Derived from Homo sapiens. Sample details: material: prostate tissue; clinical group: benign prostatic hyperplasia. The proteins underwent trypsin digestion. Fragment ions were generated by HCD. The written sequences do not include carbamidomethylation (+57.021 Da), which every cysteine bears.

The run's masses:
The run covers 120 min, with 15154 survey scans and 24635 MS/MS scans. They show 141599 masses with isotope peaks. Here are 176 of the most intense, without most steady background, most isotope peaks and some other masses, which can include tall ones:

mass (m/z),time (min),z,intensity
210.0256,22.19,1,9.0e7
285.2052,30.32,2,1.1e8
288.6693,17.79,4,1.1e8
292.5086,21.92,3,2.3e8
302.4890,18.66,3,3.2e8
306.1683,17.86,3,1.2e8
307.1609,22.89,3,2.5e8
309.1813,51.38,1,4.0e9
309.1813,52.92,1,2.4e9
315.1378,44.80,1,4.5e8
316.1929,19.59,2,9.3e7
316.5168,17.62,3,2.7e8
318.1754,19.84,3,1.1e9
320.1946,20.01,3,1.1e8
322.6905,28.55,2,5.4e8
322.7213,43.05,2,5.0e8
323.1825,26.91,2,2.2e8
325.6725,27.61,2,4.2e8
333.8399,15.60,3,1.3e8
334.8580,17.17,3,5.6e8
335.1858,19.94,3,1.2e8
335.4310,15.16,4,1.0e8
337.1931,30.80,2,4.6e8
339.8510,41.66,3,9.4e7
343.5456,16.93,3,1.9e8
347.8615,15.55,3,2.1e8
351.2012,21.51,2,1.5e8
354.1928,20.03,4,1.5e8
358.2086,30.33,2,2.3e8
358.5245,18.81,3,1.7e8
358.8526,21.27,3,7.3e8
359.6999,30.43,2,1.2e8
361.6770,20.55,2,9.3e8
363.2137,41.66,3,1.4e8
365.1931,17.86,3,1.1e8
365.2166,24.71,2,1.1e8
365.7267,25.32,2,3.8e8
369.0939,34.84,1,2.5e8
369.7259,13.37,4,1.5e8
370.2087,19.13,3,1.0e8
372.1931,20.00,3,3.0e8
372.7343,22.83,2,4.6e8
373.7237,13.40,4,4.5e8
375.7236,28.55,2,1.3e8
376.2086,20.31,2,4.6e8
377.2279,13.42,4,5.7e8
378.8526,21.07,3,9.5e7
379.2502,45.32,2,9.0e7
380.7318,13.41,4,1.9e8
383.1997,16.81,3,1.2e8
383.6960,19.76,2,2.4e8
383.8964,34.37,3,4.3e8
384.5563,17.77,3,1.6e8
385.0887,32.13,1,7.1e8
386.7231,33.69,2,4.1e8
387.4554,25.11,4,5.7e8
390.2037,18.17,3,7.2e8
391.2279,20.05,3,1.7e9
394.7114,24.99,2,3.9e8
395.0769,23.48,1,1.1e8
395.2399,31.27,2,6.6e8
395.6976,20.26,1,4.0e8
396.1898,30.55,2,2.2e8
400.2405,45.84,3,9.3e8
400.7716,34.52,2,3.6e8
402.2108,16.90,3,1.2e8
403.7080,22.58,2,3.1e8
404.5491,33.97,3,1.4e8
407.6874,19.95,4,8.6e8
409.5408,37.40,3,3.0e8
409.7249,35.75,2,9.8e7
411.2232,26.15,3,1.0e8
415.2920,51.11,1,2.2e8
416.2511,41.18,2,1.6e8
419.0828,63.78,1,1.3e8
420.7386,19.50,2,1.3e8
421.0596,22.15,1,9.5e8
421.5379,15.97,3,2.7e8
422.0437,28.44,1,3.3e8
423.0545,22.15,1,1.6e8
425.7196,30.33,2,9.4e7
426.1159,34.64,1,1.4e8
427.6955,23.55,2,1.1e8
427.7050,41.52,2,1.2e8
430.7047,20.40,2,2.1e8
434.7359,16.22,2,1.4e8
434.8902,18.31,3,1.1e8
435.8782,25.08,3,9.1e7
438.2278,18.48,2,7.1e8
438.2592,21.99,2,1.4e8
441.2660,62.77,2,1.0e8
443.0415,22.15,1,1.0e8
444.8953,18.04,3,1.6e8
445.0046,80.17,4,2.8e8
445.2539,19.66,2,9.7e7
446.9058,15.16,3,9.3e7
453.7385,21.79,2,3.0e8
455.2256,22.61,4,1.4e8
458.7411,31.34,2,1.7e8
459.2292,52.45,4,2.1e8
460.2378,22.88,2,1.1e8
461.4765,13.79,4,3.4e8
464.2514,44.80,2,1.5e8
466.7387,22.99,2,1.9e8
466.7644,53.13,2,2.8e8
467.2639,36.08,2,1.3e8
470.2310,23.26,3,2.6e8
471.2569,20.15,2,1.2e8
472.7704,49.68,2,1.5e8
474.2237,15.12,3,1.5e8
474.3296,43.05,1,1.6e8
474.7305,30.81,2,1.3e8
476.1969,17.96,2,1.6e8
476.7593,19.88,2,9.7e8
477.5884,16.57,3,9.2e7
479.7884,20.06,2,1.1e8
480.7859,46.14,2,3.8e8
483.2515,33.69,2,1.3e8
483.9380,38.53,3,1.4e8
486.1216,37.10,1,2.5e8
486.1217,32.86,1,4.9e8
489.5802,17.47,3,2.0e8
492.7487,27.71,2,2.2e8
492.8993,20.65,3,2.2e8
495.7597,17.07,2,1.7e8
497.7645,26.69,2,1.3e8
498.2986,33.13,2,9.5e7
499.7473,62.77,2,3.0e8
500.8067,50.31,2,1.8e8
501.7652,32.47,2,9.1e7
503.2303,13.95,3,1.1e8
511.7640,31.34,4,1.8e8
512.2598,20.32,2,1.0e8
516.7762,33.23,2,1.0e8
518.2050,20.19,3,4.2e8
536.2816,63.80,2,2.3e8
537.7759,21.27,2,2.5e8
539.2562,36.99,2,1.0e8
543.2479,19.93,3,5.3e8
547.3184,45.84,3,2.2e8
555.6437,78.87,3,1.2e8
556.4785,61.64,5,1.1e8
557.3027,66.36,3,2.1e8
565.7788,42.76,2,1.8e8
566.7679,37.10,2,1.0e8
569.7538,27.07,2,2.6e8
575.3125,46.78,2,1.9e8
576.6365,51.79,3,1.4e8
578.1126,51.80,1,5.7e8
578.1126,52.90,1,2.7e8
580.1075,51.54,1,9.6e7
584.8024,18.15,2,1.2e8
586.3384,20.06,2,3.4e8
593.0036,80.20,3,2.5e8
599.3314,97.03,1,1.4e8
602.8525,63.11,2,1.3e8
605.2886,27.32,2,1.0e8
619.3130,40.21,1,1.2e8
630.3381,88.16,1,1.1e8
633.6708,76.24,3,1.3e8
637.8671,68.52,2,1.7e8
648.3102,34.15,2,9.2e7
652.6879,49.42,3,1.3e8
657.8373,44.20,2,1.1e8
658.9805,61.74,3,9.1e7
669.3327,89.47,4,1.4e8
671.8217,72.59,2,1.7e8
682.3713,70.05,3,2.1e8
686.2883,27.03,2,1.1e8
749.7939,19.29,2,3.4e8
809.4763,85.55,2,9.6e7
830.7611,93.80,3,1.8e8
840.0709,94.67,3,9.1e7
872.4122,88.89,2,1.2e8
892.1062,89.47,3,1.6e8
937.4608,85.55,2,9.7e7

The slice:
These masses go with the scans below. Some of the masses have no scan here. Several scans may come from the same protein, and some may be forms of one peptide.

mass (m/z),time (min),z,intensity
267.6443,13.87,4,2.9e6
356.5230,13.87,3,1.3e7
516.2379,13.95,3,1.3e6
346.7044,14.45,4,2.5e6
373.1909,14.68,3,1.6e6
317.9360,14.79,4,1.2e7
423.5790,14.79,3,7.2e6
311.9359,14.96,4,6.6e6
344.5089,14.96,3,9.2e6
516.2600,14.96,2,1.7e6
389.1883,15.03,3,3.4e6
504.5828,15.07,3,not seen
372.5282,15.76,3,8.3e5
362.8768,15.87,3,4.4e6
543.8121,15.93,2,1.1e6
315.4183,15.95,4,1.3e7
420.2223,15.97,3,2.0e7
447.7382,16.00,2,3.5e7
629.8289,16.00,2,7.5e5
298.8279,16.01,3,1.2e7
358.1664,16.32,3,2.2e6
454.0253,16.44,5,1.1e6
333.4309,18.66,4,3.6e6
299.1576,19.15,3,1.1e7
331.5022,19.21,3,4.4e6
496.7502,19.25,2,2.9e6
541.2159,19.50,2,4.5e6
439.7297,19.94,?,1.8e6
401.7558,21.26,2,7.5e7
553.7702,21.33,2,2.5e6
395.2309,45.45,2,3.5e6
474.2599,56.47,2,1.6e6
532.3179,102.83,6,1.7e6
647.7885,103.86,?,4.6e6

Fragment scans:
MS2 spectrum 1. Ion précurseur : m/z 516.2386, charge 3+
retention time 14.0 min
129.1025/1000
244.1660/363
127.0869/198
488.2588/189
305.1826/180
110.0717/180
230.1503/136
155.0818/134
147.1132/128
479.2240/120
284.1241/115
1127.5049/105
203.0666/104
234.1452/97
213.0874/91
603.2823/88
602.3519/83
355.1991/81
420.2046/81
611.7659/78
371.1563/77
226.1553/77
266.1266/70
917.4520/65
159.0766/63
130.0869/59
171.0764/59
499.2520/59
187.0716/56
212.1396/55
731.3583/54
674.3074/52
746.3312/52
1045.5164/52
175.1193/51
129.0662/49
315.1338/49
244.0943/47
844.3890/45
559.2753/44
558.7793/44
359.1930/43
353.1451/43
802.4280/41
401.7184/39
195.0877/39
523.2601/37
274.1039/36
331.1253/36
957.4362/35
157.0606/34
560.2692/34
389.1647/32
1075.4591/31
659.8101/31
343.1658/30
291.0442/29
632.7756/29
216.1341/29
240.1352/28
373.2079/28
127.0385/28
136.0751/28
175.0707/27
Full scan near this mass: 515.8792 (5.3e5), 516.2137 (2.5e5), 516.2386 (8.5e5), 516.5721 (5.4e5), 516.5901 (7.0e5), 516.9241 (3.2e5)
Potential peptides:
- GPAGHP[+15.9949]GP[+15.9949]P[+15.9949]GADGAQGR (prob. 75%)
Identified fragments: 110.0717 immonium H; 127.0869 a2; 155.0818 b2; 175.1193 y1; 244.0943 internal GAD; 266.1266 internal AGH; 284.1241 internal P[+15.9949]GP[+15.9949]; 420.2046 b5; 479.2240 y10++; 488.2588 y5; 603.2823 y6; 844.3890 y9; 957.4362 y10; 1127.5049 y12

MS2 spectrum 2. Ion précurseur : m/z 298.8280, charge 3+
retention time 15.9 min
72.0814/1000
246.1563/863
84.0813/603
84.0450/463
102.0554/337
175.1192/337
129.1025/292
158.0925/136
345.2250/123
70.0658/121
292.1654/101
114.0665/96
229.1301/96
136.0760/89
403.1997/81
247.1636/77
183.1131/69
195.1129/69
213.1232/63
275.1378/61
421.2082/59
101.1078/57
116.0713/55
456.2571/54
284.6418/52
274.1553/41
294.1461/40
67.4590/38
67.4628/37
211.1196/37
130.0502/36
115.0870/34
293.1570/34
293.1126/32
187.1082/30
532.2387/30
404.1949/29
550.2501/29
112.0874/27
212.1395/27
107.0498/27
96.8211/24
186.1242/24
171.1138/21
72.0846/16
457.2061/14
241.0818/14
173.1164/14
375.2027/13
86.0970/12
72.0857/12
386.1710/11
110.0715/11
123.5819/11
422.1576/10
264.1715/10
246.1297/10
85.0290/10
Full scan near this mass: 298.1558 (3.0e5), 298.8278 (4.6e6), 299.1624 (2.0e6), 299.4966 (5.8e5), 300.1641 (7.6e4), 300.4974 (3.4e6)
Potential peptides:
- KYEEVAR (prob. 98%)
Identified fragments: 72.0814 immonium V; 84.0450 immonium E-H2O; 84.0813 immonium K-NH3; 101.1078 a1; 102.0554 immonium E; 112.0874 immonium R-NH3; 123.5819 y2++; 136.0760 immonium Y; 158.0925 y1-NH3; 171.1138 internal VA; 173.1164 y3++; 175.1192 y1; 229.1301 y2-NH3; 246.1563 y2; 264.1715 a2; 274.1553 b2-H2O; 275.1378 b2-NH3; 292.1654 b2; 293.1126 internal YE; 345.2250 y3; 403.1997 b3-H2O; 421.2082 b3; 422.1576 internal YEE; 456.2571 y4-H2O; 532.2387 b4-H2O; 550.2501 b4

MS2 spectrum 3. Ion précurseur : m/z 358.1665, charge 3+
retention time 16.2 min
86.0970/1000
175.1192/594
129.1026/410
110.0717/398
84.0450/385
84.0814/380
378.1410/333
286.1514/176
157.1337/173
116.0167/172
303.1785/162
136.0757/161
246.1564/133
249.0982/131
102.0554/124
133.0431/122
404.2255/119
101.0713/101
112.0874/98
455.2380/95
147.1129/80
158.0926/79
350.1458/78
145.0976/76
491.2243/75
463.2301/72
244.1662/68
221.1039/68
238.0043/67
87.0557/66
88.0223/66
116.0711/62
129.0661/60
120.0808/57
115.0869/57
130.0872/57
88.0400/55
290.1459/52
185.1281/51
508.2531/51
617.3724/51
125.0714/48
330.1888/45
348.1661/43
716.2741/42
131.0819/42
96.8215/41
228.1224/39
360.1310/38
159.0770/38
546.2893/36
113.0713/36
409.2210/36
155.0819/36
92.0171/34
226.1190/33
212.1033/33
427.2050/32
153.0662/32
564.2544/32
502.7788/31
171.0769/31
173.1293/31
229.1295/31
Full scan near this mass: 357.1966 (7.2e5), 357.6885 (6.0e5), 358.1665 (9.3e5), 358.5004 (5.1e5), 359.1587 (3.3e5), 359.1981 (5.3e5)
Potential peptides:
- ALTACEHDR (prob. 70%)
- EEHLCTQR (prob. 15%)
Identified fragments for the leading candidate: 84.0450 immonium E-H2O; 86.0970 immonium L/I; 88.0400 immonium D; 102.0554 immonium E; 110.0717 immonium H; 112.0874 immonium R-NH3; 133.0431 immonium C(cam); 157.1337 a2; 158.0926 y1-NH3; 175.1192 y1; 185.1281 b2; 290.1459 y2; 427.2050 y3; 716.2741 y5

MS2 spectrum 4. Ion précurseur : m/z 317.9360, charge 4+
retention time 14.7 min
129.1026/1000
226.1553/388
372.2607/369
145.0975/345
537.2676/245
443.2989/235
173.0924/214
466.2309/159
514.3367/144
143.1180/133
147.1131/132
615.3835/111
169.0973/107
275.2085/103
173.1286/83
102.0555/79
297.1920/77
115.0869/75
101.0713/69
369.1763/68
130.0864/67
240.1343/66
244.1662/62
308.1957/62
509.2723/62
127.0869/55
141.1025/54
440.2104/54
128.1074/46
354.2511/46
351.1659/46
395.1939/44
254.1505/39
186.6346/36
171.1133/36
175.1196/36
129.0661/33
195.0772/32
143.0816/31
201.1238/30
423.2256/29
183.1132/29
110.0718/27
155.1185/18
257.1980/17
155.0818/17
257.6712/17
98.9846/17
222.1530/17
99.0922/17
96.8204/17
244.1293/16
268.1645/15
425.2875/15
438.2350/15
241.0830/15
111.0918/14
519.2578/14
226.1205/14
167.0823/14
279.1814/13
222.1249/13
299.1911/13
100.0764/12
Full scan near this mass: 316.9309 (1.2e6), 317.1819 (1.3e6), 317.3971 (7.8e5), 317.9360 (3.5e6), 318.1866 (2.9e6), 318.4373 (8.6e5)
Potential peptides:
- EEKPAVTAAPKK (prob. 99%)
Identified fragments: 102.0555 a1; 129.1026 y1-H2O; 130.0864 y1-NH3; 147.1131 y1; 186.6346 y3++; 222.1530 y4++; 226.1205 internal TAA-H2O; 240.1343 internal AAP; 241.0830 b2-H2O; 244.1293 internal TAA; 257.1980 y2-H2O; 257.6712 y5++; 268.1645 internal PAV; 275.2085 y2; 297.1920 internal KPA; 299.1911 y6-H2O++; 308.1957 y6++; 354.2511 y3-H2O; 369.1763 b3-H2O; 372.2607 y3; 425.2875 y4-H2O; 443.2989 y4; 466.2309 b4-H2O; 514.3367 y5; 537.2676 b5-H2O; 615.3835 y6

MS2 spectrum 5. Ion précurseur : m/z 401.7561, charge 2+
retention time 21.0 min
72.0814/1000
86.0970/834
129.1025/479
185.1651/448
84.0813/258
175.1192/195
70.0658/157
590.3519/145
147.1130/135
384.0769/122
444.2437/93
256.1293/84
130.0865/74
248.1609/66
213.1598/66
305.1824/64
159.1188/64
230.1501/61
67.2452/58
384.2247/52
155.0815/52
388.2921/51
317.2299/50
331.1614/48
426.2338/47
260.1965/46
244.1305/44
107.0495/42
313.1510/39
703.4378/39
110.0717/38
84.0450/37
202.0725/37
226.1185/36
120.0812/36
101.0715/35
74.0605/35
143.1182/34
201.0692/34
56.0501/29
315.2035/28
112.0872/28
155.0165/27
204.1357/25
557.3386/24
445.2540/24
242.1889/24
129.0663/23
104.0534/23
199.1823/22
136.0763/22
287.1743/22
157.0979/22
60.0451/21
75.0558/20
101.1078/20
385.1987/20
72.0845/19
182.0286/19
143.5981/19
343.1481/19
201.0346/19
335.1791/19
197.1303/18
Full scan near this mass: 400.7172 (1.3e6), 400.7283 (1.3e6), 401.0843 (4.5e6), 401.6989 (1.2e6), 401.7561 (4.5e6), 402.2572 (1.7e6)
Potential peptides:
- VLSDKLK (prob. 65%)
Identified fragments: 60.0451 immonium S; 72.0814 immonium V; 84.0813 immonium K-NH3; 86.0970 immonium L/I; 101.1078 immonium K; 129.1025 y1-H2O; 130.0865 y1-NH3; 147.1130 y1; 185.1651 a2; 213.1598 b2; 242.1889 y2-H2O; 244.1305 internal DK; 260.1965 y2; 313.1510 internal SDK-H2O; 331.1614 internal SDK; 388.2921 y3; 444.2437 internal LSDK; 590.3519 y5; 703.4378 y6

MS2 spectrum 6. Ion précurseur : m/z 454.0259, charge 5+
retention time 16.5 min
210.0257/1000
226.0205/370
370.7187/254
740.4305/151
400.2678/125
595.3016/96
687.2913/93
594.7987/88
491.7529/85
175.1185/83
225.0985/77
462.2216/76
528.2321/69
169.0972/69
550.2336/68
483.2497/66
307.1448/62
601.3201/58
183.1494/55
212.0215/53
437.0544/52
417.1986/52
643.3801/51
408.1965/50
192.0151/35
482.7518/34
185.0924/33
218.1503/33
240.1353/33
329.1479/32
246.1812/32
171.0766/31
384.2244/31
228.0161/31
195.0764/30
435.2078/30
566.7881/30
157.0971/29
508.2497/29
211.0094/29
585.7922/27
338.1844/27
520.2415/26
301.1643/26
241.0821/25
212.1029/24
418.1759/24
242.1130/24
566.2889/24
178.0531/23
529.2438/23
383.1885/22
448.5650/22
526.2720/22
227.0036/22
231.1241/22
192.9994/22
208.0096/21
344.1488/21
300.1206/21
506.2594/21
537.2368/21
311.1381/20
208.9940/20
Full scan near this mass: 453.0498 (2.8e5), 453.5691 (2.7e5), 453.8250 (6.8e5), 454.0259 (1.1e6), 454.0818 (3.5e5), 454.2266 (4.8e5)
Potential peptides:
- LSHSTKPSGSPLEEKHDQCK as its M+1 isotope (prob. 90%)
Identified fragments: 307.1448 y2; 338.1844 b3; 344.1488 y5++; 408.1965 y6++; 418.1759 y3-NH3; 435.2078 y3; 482.7518 b10-H2O++; 483.2497 b10-H2O++ M+1; 491.7529 b10++; 508.2497 b5-H2O; 528.2321 y8-H2O++; 537.2368 y8++; 550.2336 y4; 687.2913 y5

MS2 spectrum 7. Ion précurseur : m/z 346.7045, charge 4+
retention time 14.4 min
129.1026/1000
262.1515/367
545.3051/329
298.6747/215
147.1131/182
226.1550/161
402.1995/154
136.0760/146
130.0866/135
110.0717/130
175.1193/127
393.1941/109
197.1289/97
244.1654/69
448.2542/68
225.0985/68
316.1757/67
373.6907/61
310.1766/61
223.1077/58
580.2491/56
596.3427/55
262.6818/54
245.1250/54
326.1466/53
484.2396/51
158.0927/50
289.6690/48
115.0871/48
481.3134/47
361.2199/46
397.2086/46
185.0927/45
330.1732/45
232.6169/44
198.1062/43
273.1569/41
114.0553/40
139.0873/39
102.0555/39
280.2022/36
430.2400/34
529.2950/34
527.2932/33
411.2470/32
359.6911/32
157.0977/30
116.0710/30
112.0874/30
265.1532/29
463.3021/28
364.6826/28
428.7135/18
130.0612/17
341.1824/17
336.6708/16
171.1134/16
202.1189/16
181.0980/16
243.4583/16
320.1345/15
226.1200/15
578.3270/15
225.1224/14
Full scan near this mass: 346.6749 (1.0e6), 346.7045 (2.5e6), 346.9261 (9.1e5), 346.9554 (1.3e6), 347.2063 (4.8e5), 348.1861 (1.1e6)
Potential peptides:
- ELKKDPKPSVSR (prob. 90%)
Identified fragments: 102.0555 a1; 112.0874 immonium R-NH3; 158.0927 y1-NH3; 175.1193 y1; 225.1224 b2-H2O; 245.1250 y2-NH3; 262.1515 y2; 273.1569 y5++; 298.6747 b5-H2O++; 341.1824 internal KDP; 361.2199 y3; 411.2470 b7-H2O++; 430.2400 y4-H2O; 448.2542 y4; 481.3134 b4-H2O; 527.2932 y5-H2O; 545.3051 y5; 596.3427 b5-H2O

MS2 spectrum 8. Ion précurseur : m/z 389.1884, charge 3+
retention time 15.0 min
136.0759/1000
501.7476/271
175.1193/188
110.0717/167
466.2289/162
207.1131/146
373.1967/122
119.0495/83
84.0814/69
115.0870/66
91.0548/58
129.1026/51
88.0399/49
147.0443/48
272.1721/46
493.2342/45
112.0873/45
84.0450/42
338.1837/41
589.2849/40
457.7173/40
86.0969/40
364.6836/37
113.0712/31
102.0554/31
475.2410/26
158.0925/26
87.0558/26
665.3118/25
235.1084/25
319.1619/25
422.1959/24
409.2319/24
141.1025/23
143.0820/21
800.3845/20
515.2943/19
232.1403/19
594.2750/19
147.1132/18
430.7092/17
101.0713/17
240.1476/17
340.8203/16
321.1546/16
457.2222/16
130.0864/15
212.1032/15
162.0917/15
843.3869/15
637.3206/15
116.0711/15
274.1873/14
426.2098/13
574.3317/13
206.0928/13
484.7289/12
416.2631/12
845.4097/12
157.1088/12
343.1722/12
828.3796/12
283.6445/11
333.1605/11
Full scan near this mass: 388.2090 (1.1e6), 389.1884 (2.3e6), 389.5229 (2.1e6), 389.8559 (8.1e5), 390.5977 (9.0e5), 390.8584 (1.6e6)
Potential peptides:
- YAADRNHYR (prob. 99%)
Identified fragments: 87.0558 immonium N; 88.0399 immonium D; 110.0717 immonium H; 112.0873 immonium R-NH3; 115.0870 internal AA-CO; 136.0759 immonium Y; 143.0820 internal AA; 157.1088 y1-H2O; 158.0925 y1-NH3; 175.1193 y1; 207.1131 a2; 235.1084 b2; 321.1546 y2-NH3; 338.1837 y2; 343.1722 internal ADR; 364.6836 y5-NH3++; 373.1967 y5++; 422.1959 y6-NH3++; 430.7092 y6++; 457.2222 y7-H2O++; 457.7173 y7-NH3++; 466.2289 y7++; 475.2410 y3; 493.2342 y8-NH3++; 501.7476 y8++; 589.2849 y4; 800.3845 a7; 828.3796 b7; 843.3869 y6-NH3

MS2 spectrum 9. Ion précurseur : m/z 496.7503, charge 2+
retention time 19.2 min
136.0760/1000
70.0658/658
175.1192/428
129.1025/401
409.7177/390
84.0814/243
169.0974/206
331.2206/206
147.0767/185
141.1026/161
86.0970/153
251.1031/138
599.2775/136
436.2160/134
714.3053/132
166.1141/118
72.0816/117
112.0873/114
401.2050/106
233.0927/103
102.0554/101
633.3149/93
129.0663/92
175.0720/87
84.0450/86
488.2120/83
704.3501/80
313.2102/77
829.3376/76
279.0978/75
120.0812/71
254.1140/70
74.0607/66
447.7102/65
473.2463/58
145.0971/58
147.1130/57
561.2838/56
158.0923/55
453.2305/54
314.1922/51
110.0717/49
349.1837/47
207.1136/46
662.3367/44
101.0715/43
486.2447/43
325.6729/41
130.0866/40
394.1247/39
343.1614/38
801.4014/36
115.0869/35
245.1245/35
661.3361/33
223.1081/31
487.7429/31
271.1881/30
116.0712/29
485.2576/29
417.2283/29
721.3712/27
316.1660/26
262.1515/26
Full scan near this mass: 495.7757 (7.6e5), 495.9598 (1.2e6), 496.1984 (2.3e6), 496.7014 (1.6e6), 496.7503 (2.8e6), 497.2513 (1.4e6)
Potential peptides:
- SSPAFGDRR (prob. 99%)
Identified fragments: 70.0658 immonium P; 112.0873 immonium R-NH3; 120.0812 immonium F; 147.0767 a2; 158.0923 y1-NH3; 175.0720 b2; 175.1192 y1; 254.1140 b3-H2O; 313.2102 y2-H2O; 314.1922 y2-NH3; 316.1660 internal PAF; 325.6729 y5++; 331.2206 y2; 343.1614 b4; 401.2050 y7-NH3++; 409.7177 y7++; 453.2305 y8++; 485.2576 y4-H2O; 486.2447 y4-NH3; 487.7429 precursor-H2O++; 488.2120 internal PAFGD; 633.3149 y5-NH3; 704.3501 y6-NH3; 721.3712 y6; 801.4014 y7-NH3

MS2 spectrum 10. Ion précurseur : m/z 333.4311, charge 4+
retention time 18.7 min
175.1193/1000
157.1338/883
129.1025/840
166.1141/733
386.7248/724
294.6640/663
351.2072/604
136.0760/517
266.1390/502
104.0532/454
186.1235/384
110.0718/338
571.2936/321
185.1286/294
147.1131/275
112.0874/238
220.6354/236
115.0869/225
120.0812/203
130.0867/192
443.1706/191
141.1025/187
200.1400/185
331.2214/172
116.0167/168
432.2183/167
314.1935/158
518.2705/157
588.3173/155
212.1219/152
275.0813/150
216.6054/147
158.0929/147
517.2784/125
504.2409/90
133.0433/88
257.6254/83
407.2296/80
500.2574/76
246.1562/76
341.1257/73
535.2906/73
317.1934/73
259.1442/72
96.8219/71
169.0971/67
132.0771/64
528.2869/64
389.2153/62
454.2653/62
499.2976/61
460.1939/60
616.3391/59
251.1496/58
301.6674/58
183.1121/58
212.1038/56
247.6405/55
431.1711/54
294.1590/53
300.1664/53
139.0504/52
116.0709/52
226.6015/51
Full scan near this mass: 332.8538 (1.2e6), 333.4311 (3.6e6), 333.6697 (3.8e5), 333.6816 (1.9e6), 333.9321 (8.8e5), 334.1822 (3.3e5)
Potential peptides:
- GKNCVAIAADRR (prob. 99%)
Identified fragments: 112.0874 immonium R-NH3; 133.0433 immonium C(cam); 157.1338 internal AI-CO; 158.0929 y1-NH3; 166.1141 y2++; 169.0971 b2-NH3; 175.1193 y1; 185.1286 internal AI; 186.1235 b2; 259.1442 y4++; 275.0813 internal NC; 294.6640 y5++; 300.1664 b3; 314.1935 y2-NH3; 331.2214 y2; 351.2072 y6++; 386.7248 y7++; 443.1706 b4-NH3; 460.1939 b4; 500.2574 y4-NH3; 517.2784 y4; 571.2936 y5-NH3; 588.3173 y5

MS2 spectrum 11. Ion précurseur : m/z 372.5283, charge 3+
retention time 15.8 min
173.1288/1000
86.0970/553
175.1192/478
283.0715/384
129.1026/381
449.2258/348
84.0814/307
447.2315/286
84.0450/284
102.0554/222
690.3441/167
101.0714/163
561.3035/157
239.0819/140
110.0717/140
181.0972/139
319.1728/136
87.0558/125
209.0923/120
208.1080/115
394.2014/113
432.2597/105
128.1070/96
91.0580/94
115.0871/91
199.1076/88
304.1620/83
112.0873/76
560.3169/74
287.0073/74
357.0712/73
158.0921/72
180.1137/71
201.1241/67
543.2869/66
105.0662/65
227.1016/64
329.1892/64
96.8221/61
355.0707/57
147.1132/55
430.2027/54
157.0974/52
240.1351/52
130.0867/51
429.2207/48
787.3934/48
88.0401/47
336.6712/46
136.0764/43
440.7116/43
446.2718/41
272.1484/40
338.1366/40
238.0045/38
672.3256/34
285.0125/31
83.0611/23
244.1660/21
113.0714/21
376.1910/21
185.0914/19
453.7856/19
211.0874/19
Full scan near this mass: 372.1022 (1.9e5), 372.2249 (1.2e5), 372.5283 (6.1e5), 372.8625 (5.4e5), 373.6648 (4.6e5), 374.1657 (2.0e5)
Potential peptides:
- SIQPEEKER (prob. 99%)
Identified fragments: 84.0450 immonium E-H2O; 84.0814 immonium K-NH3; 86.0970 immonium L/I; 101.0714 immonium Q; 102.0554 immonium E; 112.0873 immonium R-NH3; 158.0921 y1-NH3; 173.1288 a2; 175.1192 y1; 199.1076 internal PE-CO; 201.1241 b2; 209.0923 internal PE-H2O; 227.1016 internal PE; 272.1484 y4-H2O++; 304.1620 y2; 336.6712 y5-H2O++; 394.2014 y6++; 432.2597 y3; 449.2258 y7-H2O++; 543.2869 y4-H2O; 561.3035 y4; 690.3441 y5; 787.3934 y6

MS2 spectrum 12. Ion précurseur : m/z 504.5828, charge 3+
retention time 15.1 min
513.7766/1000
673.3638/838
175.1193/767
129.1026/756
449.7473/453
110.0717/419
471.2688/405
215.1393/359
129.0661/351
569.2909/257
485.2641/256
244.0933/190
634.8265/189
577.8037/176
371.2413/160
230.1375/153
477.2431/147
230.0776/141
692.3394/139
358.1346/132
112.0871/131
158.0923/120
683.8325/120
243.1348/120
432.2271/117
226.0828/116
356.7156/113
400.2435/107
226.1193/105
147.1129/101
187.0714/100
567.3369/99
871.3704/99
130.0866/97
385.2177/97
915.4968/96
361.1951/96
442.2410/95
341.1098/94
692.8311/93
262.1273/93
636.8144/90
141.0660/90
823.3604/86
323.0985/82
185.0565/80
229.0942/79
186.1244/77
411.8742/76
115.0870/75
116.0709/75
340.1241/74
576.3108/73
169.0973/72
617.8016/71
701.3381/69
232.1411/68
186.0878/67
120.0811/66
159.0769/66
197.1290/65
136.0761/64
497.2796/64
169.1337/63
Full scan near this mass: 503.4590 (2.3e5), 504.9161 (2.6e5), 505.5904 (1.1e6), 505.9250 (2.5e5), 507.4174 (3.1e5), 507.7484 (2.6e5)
Potential peptides:
- GADNQGAGEQGRPVR (prob. 99%)
Identified fragments: 112.0871 immonium R-NH3; 129.0661 b2; 158.0923 y1-NH3; 159.0769 internal AD-CO; 169.1337 internal PV-CO; 175.1193 y1; 186.0878 internal QG; 186.1244 y3++; 187.0714 internal AD; 197.1290 internal PV; 226.0828 b3-H2O; 230.0776 internal DN; 244.0933 b3; 340.1241 b4-H2O; 341.1098 b4-NH3; 356.7156 y6++; 358.1346 b4; 371.2413 y3; 449.7473 y8++; 485.2641 y9++; 513.7766 y10++; 567.3369 y5-NH3; 569.2909 y11-NH3++; 577.8037 y11++; 634.8265 y12++; 683.8325 y13-NH3++; 692.3394 y13++

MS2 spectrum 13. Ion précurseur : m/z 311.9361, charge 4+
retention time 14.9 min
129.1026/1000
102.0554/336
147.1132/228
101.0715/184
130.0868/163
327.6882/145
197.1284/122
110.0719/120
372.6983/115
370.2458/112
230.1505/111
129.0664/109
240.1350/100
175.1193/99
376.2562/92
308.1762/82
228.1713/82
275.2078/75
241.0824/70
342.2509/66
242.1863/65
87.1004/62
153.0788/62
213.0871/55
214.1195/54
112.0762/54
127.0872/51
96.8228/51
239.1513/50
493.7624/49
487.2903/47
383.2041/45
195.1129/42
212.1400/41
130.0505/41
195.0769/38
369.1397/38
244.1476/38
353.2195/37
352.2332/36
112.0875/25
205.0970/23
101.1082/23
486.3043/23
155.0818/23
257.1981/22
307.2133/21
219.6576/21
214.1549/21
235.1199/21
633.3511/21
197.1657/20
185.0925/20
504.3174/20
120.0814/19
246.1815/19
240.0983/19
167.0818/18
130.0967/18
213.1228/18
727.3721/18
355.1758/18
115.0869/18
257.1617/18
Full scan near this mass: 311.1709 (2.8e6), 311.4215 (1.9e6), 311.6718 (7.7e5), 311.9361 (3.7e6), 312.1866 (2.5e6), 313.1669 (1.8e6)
Potential peptides:
- KKTQEEVAALK (prob. 75%)
Identified fragments: 101.0715 immonium Q; 101.1082 a1; 102.0554 immonium E; 129.1026 b2++; 130.0868 y1-NH3; 147.1132 y1; 242.1863 y2-H2O; 257.1981 b2; 308.1762 b5++; 372.6983 b6++; 486.3043 b4

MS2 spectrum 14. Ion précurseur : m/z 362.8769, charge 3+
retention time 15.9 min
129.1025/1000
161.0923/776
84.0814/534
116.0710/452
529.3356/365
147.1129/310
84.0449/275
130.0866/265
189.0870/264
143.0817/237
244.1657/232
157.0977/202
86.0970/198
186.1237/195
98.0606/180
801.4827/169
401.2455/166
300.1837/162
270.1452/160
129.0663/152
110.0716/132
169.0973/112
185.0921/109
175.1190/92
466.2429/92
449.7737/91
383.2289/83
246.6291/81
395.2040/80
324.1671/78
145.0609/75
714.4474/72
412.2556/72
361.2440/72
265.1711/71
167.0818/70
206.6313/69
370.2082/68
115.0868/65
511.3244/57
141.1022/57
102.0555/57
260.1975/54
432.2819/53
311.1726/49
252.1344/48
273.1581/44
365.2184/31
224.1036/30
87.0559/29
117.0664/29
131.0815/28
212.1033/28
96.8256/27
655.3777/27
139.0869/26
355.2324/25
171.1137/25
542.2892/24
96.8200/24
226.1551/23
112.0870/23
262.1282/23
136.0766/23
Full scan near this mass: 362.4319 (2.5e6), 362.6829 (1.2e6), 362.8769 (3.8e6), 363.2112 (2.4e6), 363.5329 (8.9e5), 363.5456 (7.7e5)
Potential peptides:
- TSPSGKPATLK (prob. 99%)
Identified fragments: 84.0814 immonium K-NH3; 86.0970 immonium L/I; 129.1025 y1-H2O; 130.0866 y1-NH3; 147.1129 y1; 161.0923 a2; 189.0870 b2; 252.1344 internal PAT-H2O; 260.1975 y2; 265.1711 y5++; 270.1452 internal PAT; 273.1581 internal SGK; 300.1837 y9+++; 361.2440 y3; 370.2082 internal PSGK; 383.2289 internal PATL; 401.2455 y8++; 432.2819 y4; 449.7737 y9++; 511.3244 y5-H2O; 529.3356 y5; 714.4474 y7; 801.4827 y8

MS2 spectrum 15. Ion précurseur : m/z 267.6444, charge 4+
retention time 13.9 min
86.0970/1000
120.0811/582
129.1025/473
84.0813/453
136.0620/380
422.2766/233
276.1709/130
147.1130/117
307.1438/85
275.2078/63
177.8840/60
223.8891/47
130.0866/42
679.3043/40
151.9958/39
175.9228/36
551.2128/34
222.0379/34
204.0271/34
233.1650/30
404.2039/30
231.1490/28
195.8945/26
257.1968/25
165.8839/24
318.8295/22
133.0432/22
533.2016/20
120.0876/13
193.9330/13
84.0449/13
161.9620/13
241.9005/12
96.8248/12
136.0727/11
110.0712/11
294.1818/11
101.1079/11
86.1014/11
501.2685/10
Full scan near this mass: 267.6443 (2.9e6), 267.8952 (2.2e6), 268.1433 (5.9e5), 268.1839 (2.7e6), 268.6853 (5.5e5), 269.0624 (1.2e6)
Potential peptides:
- IFKKEDCK (prob. 99%)
Identified fragments: 84.0449 immonium E-H2O; 84.0813 immonium K-NH3; 86.0970 immonium L/I; 101.1079 immonium K; 120.0811 immonium F; 129.1025 y1-H2O; 130.0866 y1-NH3; 133.0432 immonium C(cam); 147.1130 y1; 233.1650 a2; 257.1968 internal KK; 276.1709 internal FK; 307.1438 y2; 318.8295 y7+++; 404.2039 y6++; 501.2685 internal KKED; 533.2016 y4-H2O; 551.2128 y4; 679.3043 y5

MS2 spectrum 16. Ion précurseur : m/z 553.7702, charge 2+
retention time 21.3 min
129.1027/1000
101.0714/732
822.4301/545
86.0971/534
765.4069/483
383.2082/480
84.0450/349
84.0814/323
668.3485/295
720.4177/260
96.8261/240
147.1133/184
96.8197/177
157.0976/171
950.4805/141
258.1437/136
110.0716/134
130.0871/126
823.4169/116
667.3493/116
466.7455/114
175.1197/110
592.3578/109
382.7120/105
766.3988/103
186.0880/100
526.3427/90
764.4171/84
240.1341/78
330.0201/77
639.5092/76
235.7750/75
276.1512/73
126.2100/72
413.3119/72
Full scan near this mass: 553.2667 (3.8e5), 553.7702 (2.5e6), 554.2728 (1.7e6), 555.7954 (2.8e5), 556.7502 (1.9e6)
Potential peptides: unknown

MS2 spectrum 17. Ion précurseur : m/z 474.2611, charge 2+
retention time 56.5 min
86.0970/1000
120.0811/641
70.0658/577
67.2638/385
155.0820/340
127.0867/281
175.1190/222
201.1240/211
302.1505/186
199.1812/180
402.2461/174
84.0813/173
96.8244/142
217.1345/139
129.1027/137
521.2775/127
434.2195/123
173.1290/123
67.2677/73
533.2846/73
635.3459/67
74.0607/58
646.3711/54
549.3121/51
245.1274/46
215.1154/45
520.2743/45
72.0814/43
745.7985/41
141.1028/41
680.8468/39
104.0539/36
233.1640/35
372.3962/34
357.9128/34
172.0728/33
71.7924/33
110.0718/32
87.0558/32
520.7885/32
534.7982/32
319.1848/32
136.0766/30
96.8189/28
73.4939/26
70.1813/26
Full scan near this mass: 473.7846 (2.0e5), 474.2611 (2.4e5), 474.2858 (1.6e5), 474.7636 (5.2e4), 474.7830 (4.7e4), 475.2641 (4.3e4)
Potential peptides:
- GPFLVAMGR (prob. 99%)
Identified fragments: 70.0658 immonium P; 72.0814 immonium V; 86.0970 immonium L/I; 104.0539 immonium M; 120.0811 immonium F; 127.0867 a2; 155.0820 b2; 175.1190 y1; 215.1154 y2-NH3; 217.1345 internal PF-CO; 245.1274 internal PF; 302.1505 b3; 434.2195 y4; 533.2846 y5; 646.3711 y6

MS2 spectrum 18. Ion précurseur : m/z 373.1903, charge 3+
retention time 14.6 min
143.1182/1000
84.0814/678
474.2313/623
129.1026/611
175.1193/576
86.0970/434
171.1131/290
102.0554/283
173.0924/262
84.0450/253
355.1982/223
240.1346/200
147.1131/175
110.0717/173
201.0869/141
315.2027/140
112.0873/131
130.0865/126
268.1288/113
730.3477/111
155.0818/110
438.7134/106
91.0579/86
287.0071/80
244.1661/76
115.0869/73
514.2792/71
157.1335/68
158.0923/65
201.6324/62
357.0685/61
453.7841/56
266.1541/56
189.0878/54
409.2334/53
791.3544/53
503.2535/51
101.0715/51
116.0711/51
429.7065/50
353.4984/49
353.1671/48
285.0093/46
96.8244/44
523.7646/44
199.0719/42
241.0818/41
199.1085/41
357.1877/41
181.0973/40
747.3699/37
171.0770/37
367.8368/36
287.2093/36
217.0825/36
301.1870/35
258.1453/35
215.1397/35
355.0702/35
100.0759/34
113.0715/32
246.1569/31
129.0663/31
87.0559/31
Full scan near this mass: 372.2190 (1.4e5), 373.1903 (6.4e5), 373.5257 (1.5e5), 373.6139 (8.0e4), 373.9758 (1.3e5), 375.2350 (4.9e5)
Potential peptides:
- AVAESEEARR (prob. 99%)
Identified fragments: 84.0450 immonium E-H2O; 102.0554 immonium E; 112.0873 immonium R-NH3; 143.1182 a2; 158.0923 y1-NH3; 171.1131 b2; 175.1193 y1; 201.6324 y3++; 266.1541 y4++; 357.1877 internal EAR; 429.7065 y7-H2O++; 438.7134 y7++; 474.2313 y8++; 514.2792 y4-NH3; 523.7646 y9++; 730.3477 y6-NH3; 747.3699 y6

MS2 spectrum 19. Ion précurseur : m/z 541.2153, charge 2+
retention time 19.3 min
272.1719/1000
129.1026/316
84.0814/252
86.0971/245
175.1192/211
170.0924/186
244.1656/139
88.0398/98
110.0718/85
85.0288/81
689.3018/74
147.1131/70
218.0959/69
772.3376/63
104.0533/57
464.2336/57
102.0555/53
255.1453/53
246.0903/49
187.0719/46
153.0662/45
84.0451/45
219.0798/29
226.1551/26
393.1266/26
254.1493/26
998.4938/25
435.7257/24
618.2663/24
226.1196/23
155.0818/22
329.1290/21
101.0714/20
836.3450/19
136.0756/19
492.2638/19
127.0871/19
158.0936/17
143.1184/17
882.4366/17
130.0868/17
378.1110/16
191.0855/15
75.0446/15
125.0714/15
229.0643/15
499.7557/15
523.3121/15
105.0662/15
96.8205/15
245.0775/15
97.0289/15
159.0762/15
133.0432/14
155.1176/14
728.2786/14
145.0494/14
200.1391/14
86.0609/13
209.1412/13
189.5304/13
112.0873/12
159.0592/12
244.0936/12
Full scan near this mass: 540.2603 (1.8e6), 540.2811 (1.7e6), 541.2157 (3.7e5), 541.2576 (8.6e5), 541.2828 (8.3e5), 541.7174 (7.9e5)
Potential peptides:
- NMM[+15.9949]AACDPR (prob. 99%)
Identified fragments: 88.0398 immonium D; 104.0533 immonium M; 112.0873 immonium R-NH3; 133.0432 immonium C(cam); 158.0936 y1-NH3; 175.1192 y1; 191.0855 internal M[+15.9949]A-CO; 218.0959 a2; 219.0798 internal M[+15.9949]A; 229.0643 b2-NH3; 246.0903 b2; 255.1453 y2-NH3; 272.1719 y2; 329.1290 b3-CH4SO; 393.1266 b3; 618.2663 y5; 689.3018 y6; 772.3376 y7-CH4SO; 836.3450 y7

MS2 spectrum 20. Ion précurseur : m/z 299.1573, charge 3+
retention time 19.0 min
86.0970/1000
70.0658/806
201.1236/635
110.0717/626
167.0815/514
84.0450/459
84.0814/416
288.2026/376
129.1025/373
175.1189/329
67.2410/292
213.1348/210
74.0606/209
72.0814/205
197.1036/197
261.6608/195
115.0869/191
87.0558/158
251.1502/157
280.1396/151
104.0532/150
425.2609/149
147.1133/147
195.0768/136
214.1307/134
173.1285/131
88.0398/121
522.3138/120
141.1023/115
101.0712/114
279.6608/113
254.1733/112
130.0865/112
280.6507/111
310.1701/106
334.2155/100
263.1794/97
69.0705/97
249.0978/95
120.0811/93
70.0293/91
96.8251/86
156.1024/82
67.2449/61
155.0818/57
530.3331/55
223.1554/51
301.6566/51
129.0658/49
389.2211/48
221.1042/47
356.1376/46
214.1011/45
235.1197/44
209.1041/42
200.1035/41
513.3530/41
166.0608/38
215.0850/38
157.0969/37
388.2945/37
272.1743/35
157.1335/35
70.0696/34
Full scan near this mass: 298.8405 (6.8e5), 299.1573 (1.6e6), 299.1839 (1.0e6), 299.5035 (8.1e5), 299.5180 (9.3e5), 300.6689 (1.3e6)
Potential peptides:
- QMNPHIR (prob. 85%)
Identified fragments: 70.0658 immonium P; 84.0450 immonium Q-NH3; 86.0970 immonium L/I; 87.0558 immonium N; 101.0712 a1; 104.0532 immonium M; 110.0717 immonium H; 175.1189 y1; 213.1348 y3++; 261.6608 y4++; 288.2026 y2; 310.1701 y5-NH3++; 356.1376 b3-H2O; 425.2609 y3; 522.3138 y4

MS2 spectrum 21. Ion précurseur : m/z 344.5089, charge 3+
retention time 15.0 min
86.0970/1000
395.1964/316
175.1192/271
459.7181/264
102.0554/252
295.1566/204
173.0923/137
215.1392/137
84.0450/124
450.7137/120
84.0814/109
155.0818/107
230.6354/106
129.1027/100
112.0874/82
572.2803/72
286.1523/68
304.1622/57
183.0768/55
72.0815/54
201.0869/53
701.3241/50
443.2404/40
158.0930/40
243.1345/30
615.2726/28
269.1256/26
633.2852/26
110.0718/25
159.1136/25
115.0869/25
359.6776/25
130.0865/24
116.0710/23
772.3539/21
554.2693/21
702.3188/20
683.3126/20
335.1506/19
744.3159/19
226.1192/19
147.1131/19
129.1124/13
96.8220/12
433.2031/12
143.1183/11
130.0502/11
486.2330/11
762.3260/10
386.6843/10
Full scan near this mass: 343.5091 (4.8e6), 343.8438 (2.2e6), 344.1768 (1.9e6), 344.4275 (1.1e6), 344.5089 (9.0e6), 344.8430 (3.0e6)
Potential peptides:
- LEAEERER (prob. 99%)
Identified fragments: 84.0450 immonium E-H2O; 86.0970 immonium L/I; 102.0554 immonium E; 112.0874 immonium R-NH3; 129.1124 immonium R; 158.0930 y1-NH3; 173.0923 internal EA-CO; 175.1192 y1; 183.0768 internal EA-H2O; 201.0869 internal EA; 215.1392 a2; 230.6354 y3++; 243.1345 b2; 286.1523 y2-H2O; 295.1566 y4++; 304.1622 y2; 359.6776 y5++; 386.6843 y6-NH3++; 395.1964 y6++; 443.2404 y3-NH3; 450.7137 y7-H2O++; 459.7181 y7++; 486.2330 internal AEER; 572.2803 y4-NH3; 701.3241 y5-NH3; 772.3539 y6-NH3

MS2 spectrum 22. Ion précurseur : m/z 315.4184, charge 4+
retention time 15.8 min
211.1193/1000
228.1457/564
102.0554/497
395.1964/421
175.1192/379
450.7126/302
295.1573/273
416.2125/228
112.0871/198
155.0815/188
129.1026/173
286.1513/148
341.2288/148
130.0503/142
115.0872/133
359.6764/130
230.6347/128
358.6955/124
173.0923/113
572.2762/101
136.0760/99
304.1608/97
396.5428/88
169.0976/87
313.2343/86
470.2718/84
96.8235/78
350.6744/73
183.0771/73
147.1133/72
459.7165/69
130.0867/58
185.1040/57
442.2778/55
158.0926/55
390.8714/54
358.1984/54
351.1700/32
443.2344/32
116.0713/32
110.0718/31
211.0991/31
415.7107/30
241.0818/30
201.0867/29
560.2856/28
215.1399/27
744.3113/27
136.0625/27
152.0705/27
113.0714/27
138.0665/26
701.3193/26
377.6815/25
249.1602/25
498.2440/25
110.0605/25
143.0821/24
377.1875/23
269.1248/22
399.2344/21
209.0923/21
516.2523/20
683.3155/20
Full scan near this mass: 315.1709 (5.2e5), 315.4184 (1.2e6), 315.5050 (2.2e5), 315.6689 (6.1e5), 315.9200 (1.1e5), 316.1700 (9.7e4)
Compared with scan 21, the neutral mass is about 227.14 Da heavier. The peaks in common include that scan's y1, y2, y3++, y4++, y5++, y6++ and y7++. Shifted by that mass: that scan's b2 to 470.2718 (b4 here).
Potential peptides:
- ARLEAEERER (prob. 99%)
Identified fragments: 102.0554 immonium E; 112.0871 immonium R-NH3; 158.0926 y1-NH3; 173.0923 internal EA-CO; 175.1192 y1; 183.0771 internal EA-H2O; 201.0867 internal EA; 211.1193 b2-NH3; 228.1457 b2; 230.6347 y3++; 286.1513 y2-H2O; 295.1573 y4++; 304.1608 y2; 313.2343 a3; 341.2288 b3; 350.6744 y5-H2O++; 359.6764 y5++; 395.1964 y6++; 396.5428 y9+++; 399.2344 internal RLE; 442.2778 a4; 443.2344 y3-NH3; 450.7126 y7-H2O++; 459.7165 y7++; 470.2718 b4; 516.2523 y8++; 572.2762 y4-NH3; 701.3193 y5-NH3

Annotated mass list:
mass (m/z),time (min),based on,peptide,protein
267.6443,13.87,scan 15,IFKKEDCK,MSMB
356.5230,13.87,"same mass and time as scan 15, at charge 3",IFKKEDCK,MSMB
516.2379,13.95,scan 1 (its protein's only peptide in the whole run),GPAGHP[+15.9949]GP[+15.9949]P[+15.9949]GADGAQGR (uncertain),"COL5A3, if the peptide is right (rests on one peptide)"
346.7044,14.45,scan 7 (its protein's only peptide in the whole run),ELKKDPKPSVSR,MAP1S (rests on one peptide)
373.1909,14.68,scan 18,AVAESEEARR,CROCC
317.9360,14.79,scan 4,EEKPAVTAAPKK,CRYAB
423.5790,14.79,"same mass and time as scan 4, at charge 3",EEKPAVTAAPKK,CRYAB
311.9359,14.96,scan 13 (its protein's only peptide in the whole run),KKTQEEVAALK (uncertain),"ERC1, if the peptide is right (rests on one peptide)"
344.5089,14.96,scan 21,LEAEERER,CALD1
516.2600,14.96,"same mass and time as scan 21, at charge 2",LEAEERER,CALD1
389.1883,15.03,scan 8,YAADRNHYR,YBX1
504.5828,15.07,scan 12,GADNQGAGEQGRPVR,YBX1
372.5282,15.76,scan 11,SIQPEEKER,AASDHPPT
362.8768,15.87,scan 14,TSPSGKPATLK,APEX1
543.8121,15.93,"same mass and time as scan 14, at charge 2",TSPSGKPATLK,APEX1
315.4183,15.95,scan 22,ARLEAEERER,CALD1
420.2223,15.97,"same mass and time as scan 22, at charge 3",ARLEAEERER,CALD1
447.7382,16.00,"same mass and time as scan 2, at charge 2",KYEEVAR,TPM1 (or a close relative)
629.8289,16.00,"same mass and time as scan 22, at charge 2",ARLEAEERER,CALD1
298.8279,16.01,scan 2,KYEEVAR,TPM1 (or a close relative)
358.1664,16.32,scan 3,ALTACEHDR (uncertain),"CROCC, if the peptide is right"
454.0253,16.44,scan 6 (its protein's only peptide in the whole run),LSHSTKPSGSPLEEKHDQCK as its M+1 isotope,MATN2 (rests on one peptide)
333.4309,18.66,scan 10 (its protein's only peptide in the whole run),GKNCVAIAADRR,PSMB3 (rests on one peptide)
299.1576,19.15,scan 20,QMNPHIR,UBA1
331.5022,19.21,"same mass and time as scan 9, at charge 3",SSPAFGDRR,ALAD
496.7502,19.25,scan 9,SSPAFGDRR,ALAD
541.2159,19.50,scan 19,NMM[+15.9949]AACDPR,TUBB4B (or a close relative)
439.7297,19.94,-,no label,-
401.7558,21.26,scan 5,VLSDKLK (uncertain),"TPM1, if the peptide is right"
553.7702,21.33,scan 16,no label,-
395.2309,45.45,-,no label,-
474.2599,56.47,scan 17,GPFLVAMGR,LDB3
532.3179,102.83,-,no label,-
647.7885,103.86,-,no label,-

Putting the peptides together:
- Scans 8 and 12: 2 peptides of Y-box-binding protein 1 (YBX1, P67809). These scans cover residues 138-146 and 220-234 of its 324 residues.
- Scans 21 and 22: 2 peptides of Caldesmon (CALD1, Q05682). These scans cover residues 270-279 of its 793 residues.